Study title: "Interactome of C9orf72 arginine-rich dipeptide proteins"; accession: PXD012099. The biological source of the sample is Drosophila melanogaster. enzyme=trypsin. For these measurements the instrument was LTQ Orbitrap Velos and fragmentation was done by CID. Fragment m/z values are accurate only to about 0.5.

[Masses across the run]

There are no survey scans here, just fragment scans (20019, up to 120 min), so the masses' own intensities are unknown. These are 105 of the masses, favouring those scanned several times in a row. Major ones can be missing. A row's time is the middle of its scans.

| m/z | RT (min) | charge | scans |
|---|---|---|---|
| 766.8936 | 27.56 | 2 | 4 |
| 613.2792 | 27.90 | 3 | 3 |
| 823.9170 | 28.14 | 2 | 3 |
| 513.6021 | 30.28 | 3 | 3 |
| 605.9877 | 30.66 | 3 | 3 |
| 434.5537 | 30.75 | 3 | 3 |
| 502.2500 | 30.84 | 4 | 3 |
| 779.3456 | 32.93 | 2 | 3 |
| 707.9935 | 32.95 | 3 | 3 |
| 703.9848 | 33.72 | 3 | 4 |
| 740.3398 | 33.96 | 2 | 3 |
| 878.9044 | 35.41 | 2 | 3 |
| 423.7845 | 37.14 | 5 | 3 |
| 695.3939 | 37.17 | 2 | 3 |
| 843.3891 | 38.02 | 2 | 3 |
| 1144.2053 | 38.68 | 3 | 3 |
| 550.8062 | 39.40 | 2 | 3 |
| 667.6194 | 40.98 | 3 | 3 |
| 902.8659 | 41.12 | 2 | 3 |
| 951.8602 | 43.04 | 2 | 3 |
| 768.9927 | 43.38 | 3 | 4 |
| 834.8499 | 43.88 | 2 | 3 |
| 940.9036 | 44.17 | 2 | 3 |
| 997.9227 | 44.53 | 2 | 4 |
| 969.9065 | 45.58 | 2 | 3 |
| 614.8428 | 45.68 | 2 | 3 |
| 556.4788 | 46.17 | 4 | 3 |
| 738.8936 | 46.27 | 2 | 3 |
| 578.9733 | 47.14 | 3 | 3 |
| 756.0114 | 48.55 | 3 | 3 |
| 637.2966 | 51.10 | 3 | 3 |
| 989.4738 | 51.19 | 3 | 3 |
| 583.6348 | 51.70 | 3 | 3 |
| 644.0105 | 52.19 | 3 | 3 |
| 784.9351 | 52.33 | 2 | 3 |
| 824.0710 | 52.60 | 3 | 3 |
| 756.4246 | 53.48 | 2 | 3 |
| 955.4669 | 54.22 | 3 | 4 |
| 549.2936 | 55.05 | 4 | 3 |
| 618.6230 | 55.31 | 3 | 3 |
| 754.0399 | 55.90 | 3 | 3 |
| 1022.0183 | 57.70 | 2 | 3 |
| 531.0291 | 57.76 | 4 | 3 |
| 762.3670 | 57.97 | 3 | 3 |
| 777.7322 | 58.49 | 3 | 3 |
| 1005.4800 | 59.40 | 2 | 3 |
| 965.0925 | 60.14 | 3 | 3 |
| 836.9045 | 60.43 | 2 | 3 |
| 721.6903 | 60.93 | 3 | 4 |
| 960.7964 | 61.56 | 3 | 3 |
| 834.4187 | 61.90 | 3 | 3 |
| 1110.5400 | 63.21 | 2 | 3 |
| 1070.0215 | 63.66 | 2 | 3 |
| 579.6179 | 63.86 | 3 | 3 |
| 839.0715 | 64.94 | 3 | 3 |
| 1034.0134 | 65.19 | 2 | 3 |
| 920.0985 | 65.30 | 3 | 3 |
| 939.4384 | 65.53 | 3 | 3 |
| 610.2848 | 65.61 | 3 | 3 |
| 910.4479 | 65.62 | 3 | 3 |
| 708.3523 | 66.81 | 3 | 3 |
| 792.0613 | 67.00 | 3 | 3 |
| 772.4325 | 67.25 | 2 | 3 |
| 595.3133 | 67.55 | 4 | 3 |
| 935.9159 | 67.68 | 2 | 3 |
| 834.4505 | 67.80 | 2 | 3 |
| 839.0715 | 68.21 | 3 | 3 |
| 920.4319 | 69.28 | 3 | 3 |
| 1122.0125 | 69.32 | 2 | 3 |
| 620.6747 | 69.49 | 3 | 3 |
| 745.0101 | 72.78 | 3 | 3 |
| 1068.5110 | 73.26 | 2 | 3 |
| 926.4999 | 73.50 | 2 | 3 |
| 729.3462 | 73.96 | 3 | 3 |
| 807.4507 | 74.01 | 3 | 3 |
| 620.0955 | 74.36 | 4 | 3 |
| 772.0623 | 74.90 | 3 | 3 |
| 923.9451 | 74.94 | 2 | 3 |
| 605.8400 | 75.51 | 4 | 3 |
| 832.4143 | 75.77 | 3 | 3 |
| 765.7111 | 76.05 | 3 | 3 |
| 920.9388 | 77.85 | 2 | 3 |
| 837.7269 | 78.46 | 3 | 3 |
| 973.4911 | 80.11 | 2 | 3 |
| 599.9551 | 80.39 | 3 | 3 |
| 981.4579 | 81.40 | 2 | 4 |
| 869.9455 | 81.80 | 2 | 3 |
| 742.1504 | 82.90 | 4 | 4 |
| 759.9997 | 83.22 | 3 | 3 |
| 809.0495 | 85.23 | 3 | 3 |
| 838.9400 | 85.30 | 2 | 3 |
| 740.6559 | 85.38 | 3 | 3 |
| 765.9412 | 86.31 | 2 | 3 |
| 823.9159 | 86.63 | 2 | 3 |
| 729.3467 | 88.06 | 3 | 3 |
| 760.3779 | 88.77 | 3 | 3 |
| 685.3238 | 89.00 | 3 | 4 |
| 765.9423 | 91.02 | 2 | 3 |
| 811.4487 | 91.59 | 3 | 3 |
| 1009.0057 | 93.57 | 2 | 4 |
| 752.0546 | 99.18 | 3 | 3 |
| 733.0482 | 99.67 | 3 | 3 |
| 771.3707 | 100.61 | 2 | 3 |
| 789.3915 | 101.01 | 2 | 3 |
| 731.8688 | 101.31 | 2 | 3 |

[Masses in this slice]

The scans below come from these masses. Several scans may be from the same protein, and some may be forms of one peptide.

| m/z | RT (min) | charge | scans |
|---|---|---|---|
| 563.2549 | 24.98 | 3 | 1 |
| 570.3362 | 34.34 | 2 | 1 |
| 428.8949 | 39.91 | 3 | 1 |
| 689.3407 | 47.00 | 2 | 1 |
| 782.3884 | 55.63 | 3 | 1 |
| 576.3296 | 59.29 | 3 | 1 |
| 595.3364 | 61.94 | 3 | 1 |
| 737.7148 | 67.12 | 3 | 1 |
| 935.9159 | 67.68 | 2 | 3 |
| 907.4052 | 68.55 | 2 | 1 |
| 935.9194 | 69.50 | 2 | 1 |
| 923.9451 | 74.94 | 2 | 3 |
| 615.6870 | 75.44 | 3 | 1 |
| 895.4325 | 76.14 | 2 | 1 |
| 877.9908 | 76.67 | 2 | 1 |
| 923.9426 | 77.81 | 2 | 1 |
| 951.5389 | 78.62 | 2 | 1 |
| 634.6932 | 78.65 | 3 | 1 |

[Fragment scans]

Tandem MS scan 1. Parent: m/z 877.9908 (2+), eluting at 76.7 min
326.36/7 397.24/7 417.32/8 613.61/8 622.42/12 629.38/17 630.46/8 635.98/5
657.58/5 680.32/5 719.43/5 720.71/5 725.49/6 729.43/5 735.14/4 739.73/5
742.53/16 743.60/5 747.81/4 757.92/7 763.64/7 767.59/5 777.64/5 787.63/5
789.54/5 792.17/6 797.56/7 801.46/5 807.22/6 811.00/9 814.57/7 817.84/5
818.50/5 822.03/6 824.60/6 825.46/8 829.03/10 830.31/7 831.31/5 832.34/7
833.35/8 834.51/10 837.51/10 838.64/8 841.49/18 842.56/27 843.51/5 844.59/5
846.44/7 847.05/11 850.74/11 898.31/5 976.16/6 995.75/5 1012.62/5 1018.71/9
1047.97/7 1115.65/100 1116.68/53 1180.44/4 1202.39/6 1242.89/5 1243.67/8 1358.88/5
Peak labels: 417.32 y3 +ELR, 629.38 y5 +PD, 742.53 y6 +L, 1018.71 y8 +YI, 1115.65 y9 +P, 1243.67 y10 +K, 1358.88 y11 +D, 326.36 b3 +[+27.9949]-ILA, 397.24 b4 +A, 837.51 y7-H2O, 622.42 b6-H2O, 719.43 b7-H2O, 630.46 y5 iso1, 743.60 y6 iso1, 1116.68 y9 iso1
Putative peptide: [+27.9949]-ILAADKPYILPDELR
Assignment confidence: strong, 85%

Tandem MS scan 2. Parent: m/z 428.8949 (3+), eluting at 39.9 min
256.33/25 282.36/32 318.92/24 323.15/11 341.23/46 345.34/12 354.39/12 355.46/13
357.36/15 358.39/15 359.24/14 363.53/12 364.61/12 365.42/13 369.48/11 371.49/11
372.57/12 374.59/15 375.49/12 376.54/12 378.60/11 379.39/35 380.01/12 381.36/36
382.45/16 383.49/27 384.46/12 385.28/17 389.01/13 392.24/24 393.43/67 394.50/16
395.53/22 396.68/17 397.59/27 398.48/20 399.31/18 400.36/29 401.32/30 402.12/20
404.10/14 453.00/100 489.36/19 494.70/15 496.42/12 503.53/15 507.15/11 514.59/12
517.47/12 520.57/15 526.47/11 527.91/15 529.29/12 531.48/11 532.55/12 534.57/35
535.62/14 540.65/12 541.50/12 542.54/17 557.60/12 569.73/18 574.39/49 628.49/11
Peak labels: 381.36 y3 +YAK, 574.39 y9 2+, 282.36 b4 2+, 453.00 b7 2+ +LID, 534.57 b8 2+ +Y, 496.42 y8 2+ or y4
Putative peptide: HRPD[+57.0215]LIDYAK
Assignment confidence: very weak, 15%
Runners-up: H[+57.0215]RPDLIDYAK, very weak, 10%
The site of the modification is ambiguous.

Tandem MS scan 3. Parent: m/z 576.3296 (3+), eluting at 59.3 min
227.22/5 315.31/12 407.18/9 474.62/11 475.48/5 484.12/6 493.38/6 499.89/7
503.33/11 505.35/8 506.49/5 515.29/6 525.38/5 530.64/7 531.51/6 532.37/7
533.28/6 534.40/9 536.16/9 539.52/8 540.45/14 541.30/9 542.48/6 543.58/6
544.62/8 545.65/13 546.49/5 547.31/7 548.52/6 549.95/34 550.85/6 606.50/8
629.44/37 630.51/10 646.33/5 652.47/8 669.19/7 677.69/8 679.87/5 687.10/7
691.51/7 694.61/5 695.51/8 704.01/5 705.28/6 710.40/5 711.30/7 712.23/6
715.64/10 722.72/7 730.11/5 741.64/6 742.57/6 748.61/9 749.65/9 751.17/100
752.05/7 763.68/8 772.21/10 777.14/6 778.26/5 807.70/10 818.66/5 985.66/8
Peak labels: 532.37 y4, 629.44 y5 +P, 315.31 y5 2+, 679.87 y11 2+, 715.64 y12 2+ +A, 751.17 y13 2+ +A, 807.70 y14 2+ +L, 227.22 b2 +IL, 985.66 b9, 493.38 b9 2+, 549.95 b10 2+ +L, 777.14 b14 2+, 515.29 y4-NH3, 630.51 y5 iso1
Putative peptide: ILAADKPYILPDELR
Assignment confidence: very strong, 99%

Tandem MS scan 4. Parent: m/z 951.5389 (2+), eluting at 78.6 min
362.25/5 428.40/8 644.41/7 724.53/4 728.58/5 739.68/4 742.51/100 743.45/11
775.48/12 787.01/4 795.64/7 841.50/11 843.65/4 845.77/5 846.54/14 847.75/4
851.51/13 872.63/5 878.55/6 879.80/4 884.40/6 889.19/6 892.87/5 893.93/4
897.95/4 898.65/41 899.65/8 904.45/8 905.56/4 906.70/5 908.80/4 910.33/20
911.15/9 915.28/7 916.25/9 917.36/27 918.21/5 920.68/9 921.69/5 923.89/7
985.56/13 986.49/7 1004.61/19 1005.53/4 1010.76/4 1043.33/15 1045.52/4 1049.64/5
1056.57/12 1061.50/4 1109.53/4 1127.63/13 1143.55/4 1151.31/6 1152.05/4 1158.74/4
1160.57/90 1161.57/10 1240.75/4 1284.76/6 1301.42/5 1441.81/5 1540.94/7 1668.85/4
Peak labels: 362.25 y3 +QSK, 742.51 y7, 841.50 y8 +V, 898.65 y9 +G, 985.56 y10 +S, 1056.57 y11 +A, 1127.63 y12 +A, 1240.75 y13 +I, 775.48 b7, 846.54 b8 +A, 917.36 b9 +A, 1004.61 b10 +S, 1061.50 b11 +G, 1160.57 b12 +V, 1441.81 b15 +PAL, 1540.94 b16 +V, 1668.85 b17 +Q, 724.53 y7-H2O, 1109.53 y12-H2O, 644.41 b6-H2O, 743.45 y7 iso1, 899.65 y9 iso1, 918.21 b9 iso1, 1005.53 b10 iso1, 1161.57 b12 iso1
Putative peptide: [+57.0215]-YALVSAIAASGVPALVQSK
Assignment confidence: moderate, 70%

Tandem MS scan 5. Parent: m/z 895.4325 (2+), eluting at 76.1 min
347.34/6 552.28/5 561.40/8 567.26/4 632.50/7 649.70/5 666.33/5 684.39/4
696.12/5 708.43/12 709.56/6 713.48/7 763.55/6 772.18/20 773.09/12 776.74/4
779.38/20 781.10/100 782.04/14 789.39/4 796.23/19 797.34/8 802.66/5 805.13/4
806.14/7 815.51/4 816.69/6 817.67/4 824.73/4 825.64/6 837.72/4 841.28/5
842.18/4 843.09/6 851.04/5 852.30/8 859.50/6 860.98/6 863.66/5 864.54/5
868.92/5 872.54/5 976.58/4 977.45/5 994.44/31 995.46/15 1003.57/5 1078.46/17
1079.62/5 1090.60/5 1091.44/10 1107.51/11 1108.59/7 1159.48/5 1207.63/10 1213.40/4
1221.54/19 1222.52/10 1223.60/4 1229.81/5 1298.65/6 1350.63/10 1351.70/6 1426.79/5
Peak labels: 561.40 y5, 708.43 y6 +F, 779.38 y7 +A, 994.44 y9 +NT, 1107.51 y10 +L, 1221.54 y11 +N, 1350.63 y12 +E, 781.10 y14 2+ +PL, 796.23 b7, 977.45 y9-NH3, 1090.60 y10-NH3, 552.28 b5-NH3, 666.33 b6-NH3, 709.56 y6 iso1, 797.34 b7 iso1, 995.46 y9 iso1, 1108.59 y10 iso1, 1222.52 y11 iso1, 1351.70 y12 iso1
Putative peptide: DNPLENLNTAFDVAEK
Assignment confidence: very strong, 99%

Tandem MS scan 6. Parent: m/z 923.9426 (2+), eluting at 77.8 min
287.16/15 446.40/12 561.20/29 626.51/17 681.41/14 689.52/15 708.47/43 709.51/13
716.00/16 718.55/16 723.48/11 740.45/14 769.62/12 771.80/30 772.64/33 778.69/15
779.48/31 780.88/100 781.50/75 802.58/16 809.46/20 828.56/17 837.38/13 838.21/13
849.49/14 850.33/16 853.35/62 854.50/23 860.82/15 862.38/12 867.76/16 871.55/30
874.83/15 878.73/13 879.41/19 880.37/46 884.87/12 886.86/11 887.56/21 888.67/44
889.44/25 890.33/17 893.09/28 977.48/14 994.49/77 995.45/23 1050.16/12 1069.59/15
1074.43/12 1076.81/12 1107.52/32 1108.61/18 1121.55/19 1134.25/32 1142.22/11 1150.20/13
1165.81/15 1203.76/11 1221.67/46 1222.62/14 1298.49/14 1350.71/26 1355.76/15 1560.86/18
Against scan 5, this peptide measures about 57.02 Da heavier. Shared peaks include scan 5's y5, y6, y7, y9, y10, y11, y12 and y14 2+. Moved by the same mass: that scan's b7 to 853.35.
Peak labels: 446.40 y4, 561.20 y5 +D, 708.47 y6 +F, 779.48 y7 +A, 880.37 y8 +T, 994.49 y9 +N, 1107.52 y10 +L, 1221.67 y11 +N, 1350.71 y12 +E, 1560.86 y14 +PL, 780.88 y14 2+, 838.21 y15 2+ +N, 287.16 b2 +D[+57.0215]N, 626.51 b5 +PLE, 740.45 b6 +N, 853.35 b7 +L, 862.38 y8-H2O, 977.48 y9-NH3, 1121.55 b10-H2O, 723.48 b6-NH3 or y13-H2O 2+, 709.51 y6 iso1, 854.50 b7 iso1, 995.45 y9 iso1, 1108.61 y10 iso1, 1222.62 y11 iso1
Putative peptide: D[+57.0215]NPLENLNTAFDVAEK
Assignment confidence: weak, 60%
Runners-up: [+57.0215]-DNPLENLNTAFDVAEK, very weak, 25%
The site of the modification is ambiguous.

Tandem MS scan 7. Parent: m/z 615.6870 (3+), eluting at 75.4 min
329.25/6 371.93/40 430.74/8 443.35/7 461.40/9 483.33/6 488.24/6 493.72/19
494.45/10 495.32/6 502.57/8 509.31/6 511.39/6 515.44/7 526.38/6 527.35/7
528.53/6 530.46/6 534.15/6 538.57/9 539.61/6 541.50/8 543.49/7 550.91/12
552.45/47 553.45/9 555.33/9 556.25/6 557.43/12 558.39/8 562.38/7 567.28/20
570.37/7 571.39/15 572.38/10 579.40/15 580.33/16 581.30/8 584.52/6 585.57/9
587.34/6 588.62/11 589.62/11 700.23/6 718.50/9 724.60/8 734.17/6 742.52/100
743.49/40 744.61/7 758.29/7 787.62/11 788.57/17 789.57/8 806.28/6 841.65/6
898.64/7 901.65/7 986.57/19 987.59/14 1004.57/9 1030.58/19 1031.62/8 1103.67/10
Peak labels: 461.40 y4, 742.52 y7 +PAL, 371.93 y7 2+, 898.64 y9 +GV, 718.50 b7, 1004.57 b11, 1103.67 b12 +V, 552.45 b12 2+, 443.35 y4-H2O, 557.43 y5-NH3, 587.34 b6-H2O, 986.57 b11-H2O, 493.72 y10 2+ or b11-H2O 2+, 743.49 y7 iso1, 987.59 b11-H2O iso1
Putative peptide: YALVSAIAASGVPALVQSK
Assignment confidence: very strong, 99%

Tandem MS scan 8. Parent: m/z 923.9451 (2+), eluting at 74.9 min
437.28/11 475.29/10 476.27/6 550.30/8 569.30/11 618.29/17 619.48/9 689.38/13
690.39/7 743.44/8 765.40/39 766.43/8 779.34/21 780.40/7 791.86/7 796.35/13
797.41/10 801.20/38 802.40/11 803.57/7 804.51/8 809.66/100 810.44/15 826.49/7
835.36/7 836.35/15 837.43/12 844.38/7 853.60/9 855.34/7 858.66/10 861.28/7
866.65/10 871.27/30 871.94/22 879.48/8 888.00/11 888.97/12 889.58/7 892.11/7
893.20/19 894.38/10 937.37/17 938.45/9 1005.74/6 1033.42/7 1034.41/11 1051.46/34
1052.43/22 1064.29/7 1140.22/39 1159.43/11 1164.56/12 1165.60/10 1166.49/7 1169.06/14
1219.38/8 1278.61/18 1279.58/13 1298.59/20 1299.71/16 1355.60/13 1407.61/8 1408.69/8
Peak labels: 618.29 y5, 765.40 y6 +F, 836.35 y7 +A, 937.37 y8 +T, 1051.46 y9 +N, 1164.56 y10 +L, 1278.61 y11 +N, 1407.61 y12 +E, 809.66 y14 2+ +PL, 866.65 y15 2+ +N, 569.30 b5, 796.35 b7 +NL, 1033.42 y9-H2O, 1034.41 y9-NH3, 779.34 b7-NH3, 619.48 y5 iso1, 766.43 y6 iso1, 780.40 b7-NH3 iso1, 938.45 y8 iso1, 1052.43 y9 iso1, 1165.60 y10 iso1, 1279.58 y11 iso1, 1408.69 y12 iso1
Putative peptide: DNPLENLNTAFD[+57.0215]VAEK
Assignment confidence: weak, 40%
Runners-up: DNPLENLNTAFDVAE[+57.0215]K, very weak, 30%
The site of the modification is ambiguous.

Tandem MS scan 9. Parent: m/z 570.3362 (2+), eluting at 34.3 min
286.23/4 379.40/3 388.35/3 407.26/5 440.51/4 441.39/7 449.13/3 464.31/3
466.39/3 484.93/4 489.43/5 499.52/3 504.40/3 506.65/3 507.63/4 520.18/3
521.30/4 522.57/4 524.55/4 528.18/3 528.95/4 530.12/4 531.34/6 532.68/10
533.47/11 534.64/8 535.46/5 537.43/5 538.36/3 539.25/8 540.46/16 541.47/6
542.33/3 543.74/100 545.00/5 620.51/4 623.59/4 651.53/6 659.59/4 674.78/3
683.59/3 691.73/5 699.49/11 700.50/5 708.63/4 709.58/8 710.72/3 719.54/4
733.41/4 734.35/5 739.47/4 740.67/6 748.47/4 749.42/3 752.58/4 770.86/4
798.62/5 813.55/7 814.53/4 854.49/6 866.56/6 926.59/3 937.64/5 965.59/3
Peak labels: 388.35 y3 +NVR, 489.43 y4 +T, 699.49 y6 +PL, 813.55 y7 +N, 926.59 y8 +L, 441.39 b3 +[+57.0215]-RLN, 651.53 b5 +PL, 752.58 b6 +T, 866.56 b7 +N, 965.59 b8 +V, 700.50 y6 iso1, 814.53 y7 iso1
Putative peptide: [+57.0215]-RLNPLTNVR
Assignment confidence: very weak, 35%

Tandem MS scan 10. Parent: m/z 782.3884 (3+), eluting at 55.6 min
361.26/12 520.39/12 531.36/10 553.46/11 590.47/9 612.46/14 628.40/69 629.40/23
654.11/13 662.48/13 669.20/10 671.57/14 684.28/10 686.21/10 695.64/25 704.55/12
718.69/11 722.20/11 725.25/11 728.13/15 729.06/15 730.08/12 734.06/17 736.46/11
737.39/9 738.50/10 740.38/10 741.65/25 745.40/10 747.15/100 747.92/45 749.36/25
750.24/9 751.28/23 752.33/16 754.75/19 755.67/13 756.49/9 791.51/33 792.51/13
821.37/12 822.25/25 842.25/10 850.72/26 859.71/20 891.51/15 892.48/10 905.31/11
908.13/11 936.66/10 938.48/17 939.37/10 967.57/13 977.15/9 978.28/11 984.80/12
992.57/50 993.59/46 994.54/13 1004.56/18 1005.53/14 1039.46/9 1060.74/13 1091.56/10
Peak labels: 361.26 y3 +ADR, 531.36 y5 +GI, 628.40 y6 +P, 791.51 y7 +Y, 938.48 y8 +M[+15.9949], 1039.46 y9 +T, 671.57 y13 2+, 728.13 y14 2+ +L, 891.51 b8, 1004.56 b9 +L, 1091.56 b10 +S, 654.11 b13 2+ +GGT, 704.55 b14 2+ +T, 859.71 b16 2+ +M[+15.9949]Y, 908.13 b17 2+ +P, 936.66 b18 2+ +G, 520.39 b4 or y9 2+, 629.40 y6 iso1, 892.48 b8 iso1, 939.37 y8 iso1, 1005.53 b9 iso1
Putative peptide: KDLYANSVLSGGTTM[+15.9949]YPGIADR
Assignment confidence: very strong, 99%

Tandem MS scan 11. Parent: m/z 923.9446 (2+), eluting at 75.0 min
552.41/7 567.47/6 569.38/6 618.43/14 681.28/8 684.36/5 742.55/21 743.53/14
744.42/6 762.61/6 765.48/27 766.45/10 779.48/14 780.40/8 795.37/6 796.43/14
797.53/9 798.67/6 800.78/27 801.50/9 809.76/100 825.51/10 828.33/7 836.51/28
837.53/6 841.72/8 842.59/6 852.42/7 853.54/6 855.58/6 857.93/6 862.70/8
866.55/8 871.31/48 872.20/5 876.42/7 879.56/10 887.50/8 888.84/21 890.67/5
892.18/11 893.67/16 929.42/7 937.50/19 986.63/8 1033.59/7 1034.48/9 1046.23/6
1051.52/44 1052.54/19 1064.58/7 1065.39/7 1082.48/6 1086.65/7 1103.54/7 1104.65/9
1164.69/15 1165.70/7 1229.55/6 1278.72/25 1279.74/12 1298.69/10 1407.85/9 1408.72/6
Peak labels: 618.43 y5, 765.48 y6 +F, 836.51 y7 +A, 937.50 y8 +T, 1051.52 y9 +N, 1164.69 y10 +L, 1278.72 y11 +N, 1407.85 y12 +E, 809.76 y14 2+ +PL, 866.55 y15 2+ +N, 569.38 b5, 796.43 b7 +NL, 1082.48 b10 +NTA, 1229.55 b11 +F, 1033.59 y9-H2O, 1034.48 y9-NH3, 552.41 b5-NH3, 779.48 b7-NH3, 1064.58 b10-H2O, 766.45 y6 iso1, 780.40 b7-NH3 iso1, 837.53 y7 iso1, 1052.54 y9 iso1, 1165.70 y10 iso1, 1279.74 y11 iso1, 1408.72 y12 iso1
Putative peptide: DNPLENLNTAFD[+57.0215]VAEK
Assignment confidence: weak, 40%
Runners-up: DNPLENLNTAFDVAE[+57.0215]K, very weak, 30%
The site of the modification is ambiguous.

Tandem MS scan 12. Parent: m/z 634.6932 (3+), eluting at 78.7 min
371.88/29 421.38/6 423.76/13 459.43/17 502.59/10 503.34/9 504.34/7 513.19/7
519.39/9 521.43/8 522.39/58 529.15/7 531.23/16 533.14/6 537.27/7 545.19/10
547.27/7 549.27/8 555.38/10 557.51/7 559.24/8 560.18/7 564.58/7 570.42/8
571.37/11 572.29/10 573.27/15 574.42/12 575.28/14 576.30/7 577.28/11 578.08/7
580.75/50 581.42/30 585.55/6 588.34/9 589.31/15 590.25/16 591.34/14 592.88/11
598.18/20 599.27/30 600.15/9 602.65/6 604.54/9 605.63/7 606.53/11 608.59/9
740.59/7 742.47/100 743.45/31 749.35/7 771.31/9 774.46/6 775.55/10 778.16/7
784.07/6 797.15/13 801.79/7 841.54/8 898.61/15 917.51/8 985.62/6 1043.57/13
Relative to scan 7, the neutral mass is about 57.02 Da heavier. Shared peaks include scan 7's y7, y7 2+ and y9. Shifted by that mass, divided by the ion's charge: scan 7's b7 to 775.55, b12 2+ to 580.75.
Peak labels: 742.47 y7, 371.88 y7 2+, 421.38 y8 2+ +V, 898.61 y9 +G, 985.62 y10 +S, 529.15 y11 2+ +A, 564.58 y12 2+ +A, 775.55 b7, 917.51 b9 +AA, 459.43 b9 2+, 531.23 b11 2+ +SG, 580.75 b12 2+ +V, 771.31 b16 2+, 573.27 b5-H2O, 1043.57 b11-H2O, 522.39 b11-H2O 2+, 841.54 y8 or y18 2+, 743.45 y7 iso1
Putative peptide: [+57.0215]-YALVSAIAASGVPALVQSK
Assignment confidence: weak, 60%

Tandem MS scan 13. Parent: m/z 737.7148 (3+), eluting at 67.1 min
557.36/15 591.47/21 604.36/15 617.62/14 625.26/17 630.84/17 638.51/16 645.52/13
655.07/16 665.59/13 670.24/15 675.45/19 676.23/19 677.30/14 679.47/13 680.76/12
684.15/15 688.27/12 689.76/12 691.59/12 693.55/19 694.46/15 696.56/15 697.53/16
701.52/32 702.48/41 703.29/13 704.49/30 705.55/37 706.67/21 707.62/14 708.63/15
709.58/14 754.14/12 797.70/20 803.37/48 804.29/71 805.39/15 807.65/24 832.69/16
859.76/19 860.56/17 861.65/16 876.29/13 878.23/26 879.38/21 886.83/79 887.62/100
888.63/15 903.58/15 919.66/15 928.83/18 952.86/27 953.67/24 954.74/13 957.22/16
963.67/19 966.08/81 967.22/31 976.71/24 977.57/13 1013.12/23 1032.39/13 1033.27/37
Peak labels: 705.55 y6, 804.29 y7 +V, 903.58 y8 +V, 557.36 y10 2+ +PL, 630.84 y11 2+ +F, 655.07 b12 2+, 704.49 b13 2+ +V, 754.14 b14 2+ +V, 797.70 b15 2+ +S, 919.66 b17 2+ +DE, 1033.27 b19 2+ +VQ, 706.67 y6 iso1, 805.39 y7 iso1
Putative peptide: GH[+57.0215]VIDGVSEFPLVVSDEVQK
Assignment confidence: very weak, 10%
Runners-up: [+57.0215]-GHVIDGVSEFPLVVSDEVQK, very weak, 10%; GHVID[+57.0215]GVSEFPLVVSDEVQK, very weak, 5%; GHVIDGVSE[+57.0215]FPLVVSDEVQK, very weak, 5%
The site of the modification is ambiguous.

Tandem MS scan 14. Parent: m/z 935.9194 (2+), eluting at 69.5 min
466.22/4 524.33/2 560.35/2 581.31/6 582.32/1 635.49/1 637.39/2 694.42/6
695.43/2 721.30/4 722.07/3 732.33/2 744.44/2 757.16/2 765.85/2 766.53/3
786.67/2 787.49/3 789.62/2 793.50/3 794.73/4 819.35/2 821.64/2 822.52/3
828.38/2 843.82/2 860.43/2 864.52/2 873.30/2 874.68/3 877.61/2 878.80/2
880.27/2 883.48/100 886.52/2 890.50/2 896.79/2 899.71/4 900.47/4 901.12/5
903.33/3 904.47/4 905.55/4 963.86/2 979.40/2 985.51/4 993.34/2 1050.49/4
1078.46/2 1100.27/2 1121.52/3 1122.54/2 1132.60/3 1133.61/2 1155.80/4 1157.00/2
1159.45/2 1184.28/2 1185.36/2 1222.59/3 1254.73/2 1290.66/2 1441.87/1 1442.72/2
Peak labels: 581.31 y4, 694.42 y5 +I, 793.50 y6 +V, 1121.52 y9 +AEQ, 1222.59 y10 +T, 904.47 y7-NH3, 1159.45 b11-H2O, 582.32 y4 iso1, 695.43 y5 iso1, 1122.54 y9 iso1
Putative peptide: ESTDTDTAEQVID[+57.0215]SFR
Assignment confidence: very weak, 30%

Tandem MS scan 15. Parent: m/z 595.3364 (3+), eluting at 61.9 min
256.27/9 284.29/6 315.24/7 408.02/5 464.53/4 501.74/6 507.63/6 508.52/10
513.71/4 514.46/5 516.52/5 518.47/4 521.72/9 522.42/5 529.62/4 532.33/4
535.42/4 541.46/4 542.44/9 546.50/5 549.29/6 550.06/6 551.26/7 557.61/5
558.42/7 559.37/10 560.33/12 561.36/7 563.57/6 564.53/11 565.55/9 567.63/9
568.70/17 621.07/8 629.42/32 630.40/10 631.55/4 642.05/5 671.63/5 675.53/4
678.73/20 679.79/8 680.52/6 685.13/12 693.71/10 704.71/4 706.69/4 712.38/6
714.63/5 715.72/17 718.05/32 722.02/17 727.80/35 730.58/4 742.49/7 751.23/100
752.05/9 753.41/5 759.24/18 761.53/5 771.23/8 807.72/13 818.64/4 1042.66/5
Relative to scan 3, the neutral mass is about 57.02 Da heavier. Recurring here: that scan's y4, y5, y12 2+, y13 2+ and y14 2+. Moved by the same mass, divided by the ion's charge: scan 3's b2 to 284.29, b9 to 1042.66, b9 2+ to 521.72.
Peak labels: 532.33 y4, 629.42 y5 +P, 742.49 y6 +L, 558.42 y9 2+ +PYI, 715.72 y12 2+ +ADK, 751.23 y13 2+ +A, 807.72 y14 2+ +L, 284.29 b2 +[+57.0215]-IL, 541.46 b5 +AAD, 1042.66 b9, 521.72 b9 2+, 256.27 a2, 630.40 y5 iso1
Putative peptide: [+57.0215]-ILAADKPYILPDELR
Assignment confidence: moderate, 80%

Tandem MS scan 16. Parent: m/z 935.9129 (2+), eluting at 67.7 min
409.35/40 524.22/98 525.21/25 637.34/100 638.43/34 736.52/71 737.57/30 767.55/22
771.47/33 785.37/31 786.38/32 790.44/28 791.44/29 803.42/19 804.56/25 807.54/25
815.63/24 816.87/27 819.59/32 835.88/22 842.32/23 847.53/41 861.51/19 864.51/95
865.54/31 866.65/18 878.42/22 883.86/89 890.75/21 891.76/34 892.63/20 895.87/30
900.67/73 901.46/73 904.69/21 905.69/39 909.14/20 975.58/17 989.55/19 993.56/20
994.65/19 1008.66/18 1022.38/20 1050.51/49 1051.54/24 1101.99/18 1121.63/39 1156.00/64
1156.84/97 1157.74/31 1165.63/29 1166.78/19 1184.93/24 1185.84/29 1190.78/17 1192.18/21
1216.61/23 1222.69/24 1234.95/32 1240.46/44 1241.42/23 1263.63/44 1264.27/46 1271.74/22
Peak labels: 409.35 y3 +SFR, 524.22 y4 +D, 637.34 y5 +I, 736.52 y6 +V, 864.51 y7 +Q, 1050.51 y8 +E[+57.0215], 1121.63 y9 +A, 1222.69 y10 +T, 803.42 b8-H2O, 989.55 b9-H2O, 1216.61 b11-H2O, 525.21 y4 iso1, 638.43 y5 iso1, 737.57 y6 iso1, 865.54 y7 iso1, 1051.54 y8 iso1
Putative peptide: ESTDTDTAE[+57.0215]QVIDSFR
Assignment confidence: very weak, 25%
Runners-up: [+57.0215]-ESTDTDTAEQVIDSFR, very weak, 5%
The site of the modification is ambiguous.

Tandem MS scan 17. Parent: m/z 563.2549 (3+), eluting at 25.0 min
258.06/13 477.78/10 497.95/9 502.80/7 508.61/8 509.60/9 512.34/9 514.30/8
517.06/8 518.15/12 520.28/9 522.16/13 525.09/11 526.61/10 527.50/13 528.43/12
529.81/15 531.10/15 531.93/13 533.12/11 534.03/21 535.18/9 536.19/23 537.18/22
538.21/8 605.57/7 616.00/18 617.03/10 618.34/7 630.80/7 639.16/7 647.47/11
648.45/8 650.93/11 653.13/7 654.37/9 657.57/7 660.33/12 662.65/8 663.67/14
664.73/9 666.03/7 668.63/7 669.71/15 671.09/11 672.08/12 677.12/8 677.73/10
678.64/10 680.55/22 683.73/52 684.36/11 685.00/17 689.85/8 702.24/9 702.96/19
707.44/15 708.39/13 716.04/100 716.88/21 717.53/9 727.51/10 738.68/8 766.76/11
Peak labels: 616.00 y10 2+, 680.55 y11 2+ +E, 716.04 y12 2+ +A, 258.06 b2 +AW, 605.57 b11 2+
Putative peptide: AWAESQAKEHAEH[+57.0215]H
Assignment confidence: very weak, 20%
Runners-up: AWAESQAKEHAEHH[+57.0215], very weak, 10%; AWAESQAKEHAE[+57.0215]HH, very weak, 5%
The site of the modification is ambiguous.

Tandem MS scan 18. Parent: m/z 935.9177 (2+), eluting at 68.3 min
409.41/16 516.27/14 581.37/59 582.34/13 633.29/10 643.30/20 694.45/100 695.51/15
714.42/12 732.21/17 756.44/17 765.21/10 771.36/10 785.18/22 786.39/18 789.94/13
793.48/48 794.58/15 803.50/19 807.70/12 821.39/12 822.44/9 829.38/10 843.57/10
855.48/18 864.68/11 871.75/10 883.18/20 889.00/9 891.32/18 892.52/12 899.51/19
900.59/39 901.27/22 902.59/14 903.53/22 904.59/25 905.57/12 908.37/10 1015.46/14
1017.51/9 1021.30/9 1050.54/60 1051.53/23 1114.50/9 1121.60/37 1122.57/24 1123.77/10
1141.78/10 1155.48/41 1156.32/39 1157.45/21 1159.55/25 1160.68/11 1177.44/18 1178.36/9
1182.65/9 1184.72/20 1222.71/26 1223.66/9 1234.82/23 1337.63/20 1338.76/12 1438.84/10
Peak labels: 409.41 y3 +SFR, 581.37 y4 +D[+57.0215], 694.45 y5 +I, 793.48 y6 +V, 1050.54 y8 +EQ, 1121.60 y9 +A, 1222.71 y10 +T, 1337.63 y11 +D, 1438.84 y12 +T, 821.39 b8, 1177.44 b11 +EQV, 903.53 y7-H2O, 516.27 b5-H2O, 1159.55 b11-H2O, 582.34 y4 iso1, 695.51 y5 iso1, 794.58 y6 iso1, 1051.53 y8 iso1, 1122.57 y9 iso1, 1160.68 b11-H2O iso1, 1178.36 b11 iso1, 1223.66 y10 iso1, 1338.76 y11 iso1
Putative peptide: ESTDTDTAEQVID[+57.0215]SFR
Assignment confidence: moderate, 80%

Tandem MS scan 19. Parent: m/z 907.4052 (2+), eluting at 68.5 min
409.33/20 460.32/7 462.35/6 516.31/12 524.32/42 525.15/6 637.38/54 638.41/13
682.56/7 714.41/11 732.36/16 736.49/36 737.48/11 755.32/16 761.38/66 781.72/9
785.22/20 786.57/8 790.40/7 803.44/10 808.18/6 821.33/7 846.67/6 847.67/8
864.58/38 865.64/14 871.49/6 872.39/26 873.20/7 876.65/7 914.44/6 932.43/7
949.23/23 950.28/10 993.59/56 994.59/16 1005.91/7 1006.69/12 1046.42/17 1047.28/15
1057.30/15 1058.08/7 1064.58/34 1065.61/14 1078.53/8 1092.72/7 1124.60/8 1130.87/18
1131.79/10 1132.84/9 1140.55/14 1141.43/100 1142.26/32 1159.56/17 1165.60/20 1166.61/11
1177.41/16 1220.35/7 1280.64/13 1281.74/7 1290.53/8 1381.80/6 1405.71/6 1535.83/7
Peak labels: 409.33 y3 +SFR, 524.32 y4 +D, 637.38 y5 +I, 736.49 y6 +V, 864.58 y7 +Q, 993.59 y8 +E, 1064.58 y9 +A, 1165.60 y10 +T, 1280.64 y11 +D, 1381.80 y12 +T, 821.33 b8, 1078.53 b10 +EQ, 1177.41 b11 +V, 1290.53 b12 +I, 1405.71 b13 +D, 682.56 y12-H2O 2+, 790.40 y14-H2O 2+, 516.31 b5-H2O, 732.36 b7-H2O, 803.44 b8-H2O, 932.43 b9-H2O, 1159.56 b11-H2O, 525.15 y4 iso1, 638.41 y5 iso1, 737.48 y6 iso1, 865.64 y7 iso1, 994.59 y8 iso1, 1065.61 y9 iso1, 1166.61 y10 iso1, 1281.74 y11 iso1
Putative peptide: ESTDTDTAEQVIDSFR
Assignment confidence: very strong, 99%

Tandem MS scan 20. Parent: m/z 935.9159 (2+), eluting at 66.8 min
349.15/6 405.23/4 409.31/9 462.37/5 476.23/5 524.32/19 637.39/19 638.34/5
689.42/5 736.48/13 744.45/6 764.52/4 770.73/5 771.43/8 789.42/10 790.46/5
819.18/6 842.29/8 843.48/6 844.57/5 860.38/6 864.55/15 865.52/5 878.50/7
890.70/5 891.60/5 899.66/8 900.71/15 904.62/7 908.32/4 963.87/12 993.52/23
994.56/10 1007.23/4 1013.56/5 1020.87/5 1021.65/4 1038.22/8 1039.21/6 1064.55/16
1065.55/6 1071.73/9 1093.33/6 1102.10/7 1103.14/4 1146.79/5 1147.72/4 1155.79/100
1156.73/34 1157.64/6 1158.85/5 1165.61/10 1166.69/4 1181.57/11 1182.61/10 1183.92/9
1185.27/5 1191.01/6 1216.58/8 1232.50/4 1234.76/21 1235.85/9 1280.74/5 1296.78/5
Peak labels: 409.31 y3 +SFR, 524.32 y4 +D, 637.39 y5 +I, 736.48 y6 +V, 864.55 y7 +Q, 993.52 y8 +E, 1064.55 y9 +A, 1165.61 y10 +T, 1280.74 y11 +D, 878.50 b8, 789.42 b7-H2O, 860.38 b8-H2O, 1216.58 b11-H2O, 638.34 y5 iso1, 790.46 b7-H2O iso1, 865.52 y7 iso1, 994.56 y8 iso1, 1065.55 y9 iso1, 1166.69 y10 iso1
Putative peptide: [+57.0215]-ESTDTDTAEQVIDSFR
Assignment confidence: very weak, 35%
Runners-up: ESTD[+57.0215]TDTAEQVIDSFR, very weak, 15%; E[+57.0215]STDTDTAEQVIDSFR, very weak, 15%
The site of the modification is ambiguous.

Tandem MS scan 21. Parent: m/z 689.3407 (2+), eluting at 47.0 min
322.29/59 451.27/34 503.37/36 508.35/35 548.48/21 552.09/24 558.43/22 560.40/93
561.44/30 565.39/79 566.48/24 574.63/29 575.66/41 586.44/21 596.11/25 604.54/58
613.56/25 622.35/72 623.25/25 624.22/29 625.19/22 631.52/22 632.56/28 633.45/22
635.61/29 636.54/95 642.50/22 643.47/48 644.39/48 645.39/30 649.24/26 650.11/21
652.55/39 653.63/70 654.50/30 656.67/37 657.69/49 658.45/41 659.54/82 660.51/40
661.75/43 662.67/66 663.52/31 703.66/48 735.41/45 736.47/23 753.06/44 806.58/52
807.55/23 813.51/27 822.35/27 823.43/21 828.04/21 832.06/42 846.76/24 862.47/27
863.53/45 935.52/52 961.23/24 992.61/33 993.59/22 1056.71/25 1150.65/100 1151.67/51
Peak labels: 322.29 y2 +FR, 508.35 y3 +E[+57.0215], 622.35 y4 +N, 735.41 y5 +L, 863.53 y6 +Q, 992.61 y7 +E, 604.54 y9 2+ +SQ, 643.47 b6, 1056.71 b9 +LNE[+57.0215], 623.25 y4 iso1, 736.47 y5 iso1, 993.59 y7 iso1
Putative peptide: GISQEQLNE[+57.0215]FR
Assignment confidence: weak, 50%
Runners-up: [+57.0215]-GISQEQLNEFR, very weak, 5%
The site of the modification is ambiguous.

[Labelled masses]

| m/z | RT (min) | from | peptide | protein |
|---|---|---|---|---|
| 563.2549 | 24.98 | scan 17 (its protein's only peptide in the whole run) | AWAESQAKEHAEH[+57.0215]H (only a guess) | roh, if the peptide is right (rests on one peptide) |
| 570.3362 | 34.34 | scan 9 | [+57.0215]-RLNPLTNVR (only a guess) | RpL4, if the peptide is right |
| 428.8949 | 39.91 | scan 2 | HRPD[+57.0215]LIDYAK (only a guess) | Actn, if the peptide is right |
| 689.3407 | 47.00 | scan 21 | GISQEQLNE[+57.0215]FR (uncertain) | Actn, if the peptide is right |
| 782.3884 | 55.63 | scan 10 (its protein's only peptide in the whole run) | KDLYANSVLSGGTTM[+15.9949]YPGIADR | Act88F (rests on one peptide) |
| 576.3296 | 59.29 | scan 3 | ILAADKPYILPDELR | Actn |
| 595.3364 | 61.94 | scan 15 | [+57.0215]-ILAADKPYILPDELR (uncertain) | Actn, if the peptide is right |
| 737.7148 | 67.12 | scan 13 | GH[+57.0215]VIDGVSEFPLVVSDEVQK (only a guess) | RpL4, if the peptide is right |
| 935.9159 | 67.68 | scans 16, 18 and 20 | ESTDTDTAEQVID[+57.0215]SFR (uncertain) | Actn, if the peptide is right |
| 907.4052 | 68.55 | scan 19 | ESTDTDTAEQVIDSFR | Actn |
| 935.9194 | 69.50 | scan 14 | ESTDTDTAEQVID[+57.0215]SFR (only a guess) | Actn, if the peptide is right |
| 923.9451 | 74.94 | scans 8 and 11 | DNPLENLNTAFD[+57.0215]VAEK (only a guess) | Actn, if the peptide is right |
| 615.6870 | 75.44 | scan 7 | YALVSAIAASGVPALVQSK | RpL4 |
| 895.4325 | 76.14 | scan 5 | DNPLENLNTAFDVAEK | Actn |
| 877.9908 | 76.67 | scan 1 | [+27.9949]-ILAADKPYILPDELR | Actn |
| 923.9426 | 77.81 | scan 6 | D[+57.0215]NPLENLNTAFDVAEK (site uncertain) | Actn |
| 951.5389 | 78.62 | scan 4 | [+57.0215]-YALVSAIAASGVPALVQSK (uncertain) | RpL4, if the peptide is right |
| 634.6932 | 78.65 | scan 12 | [+57.0215]-YALVSAIAASGVPALVQSK (uncertain) | RpL4, if the peptide is right |

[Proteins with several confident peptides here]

- Scans 1, 3, 5, 6 and 19: 3 peptides of Alpha-actinin, sarcomeric (Actn, P18091). These scans cover residues 202-217 and 851-881 of its 924 residues. Scans 2, 8, 11, 14, 15, 16, 18, 20 and 21 may belong here too.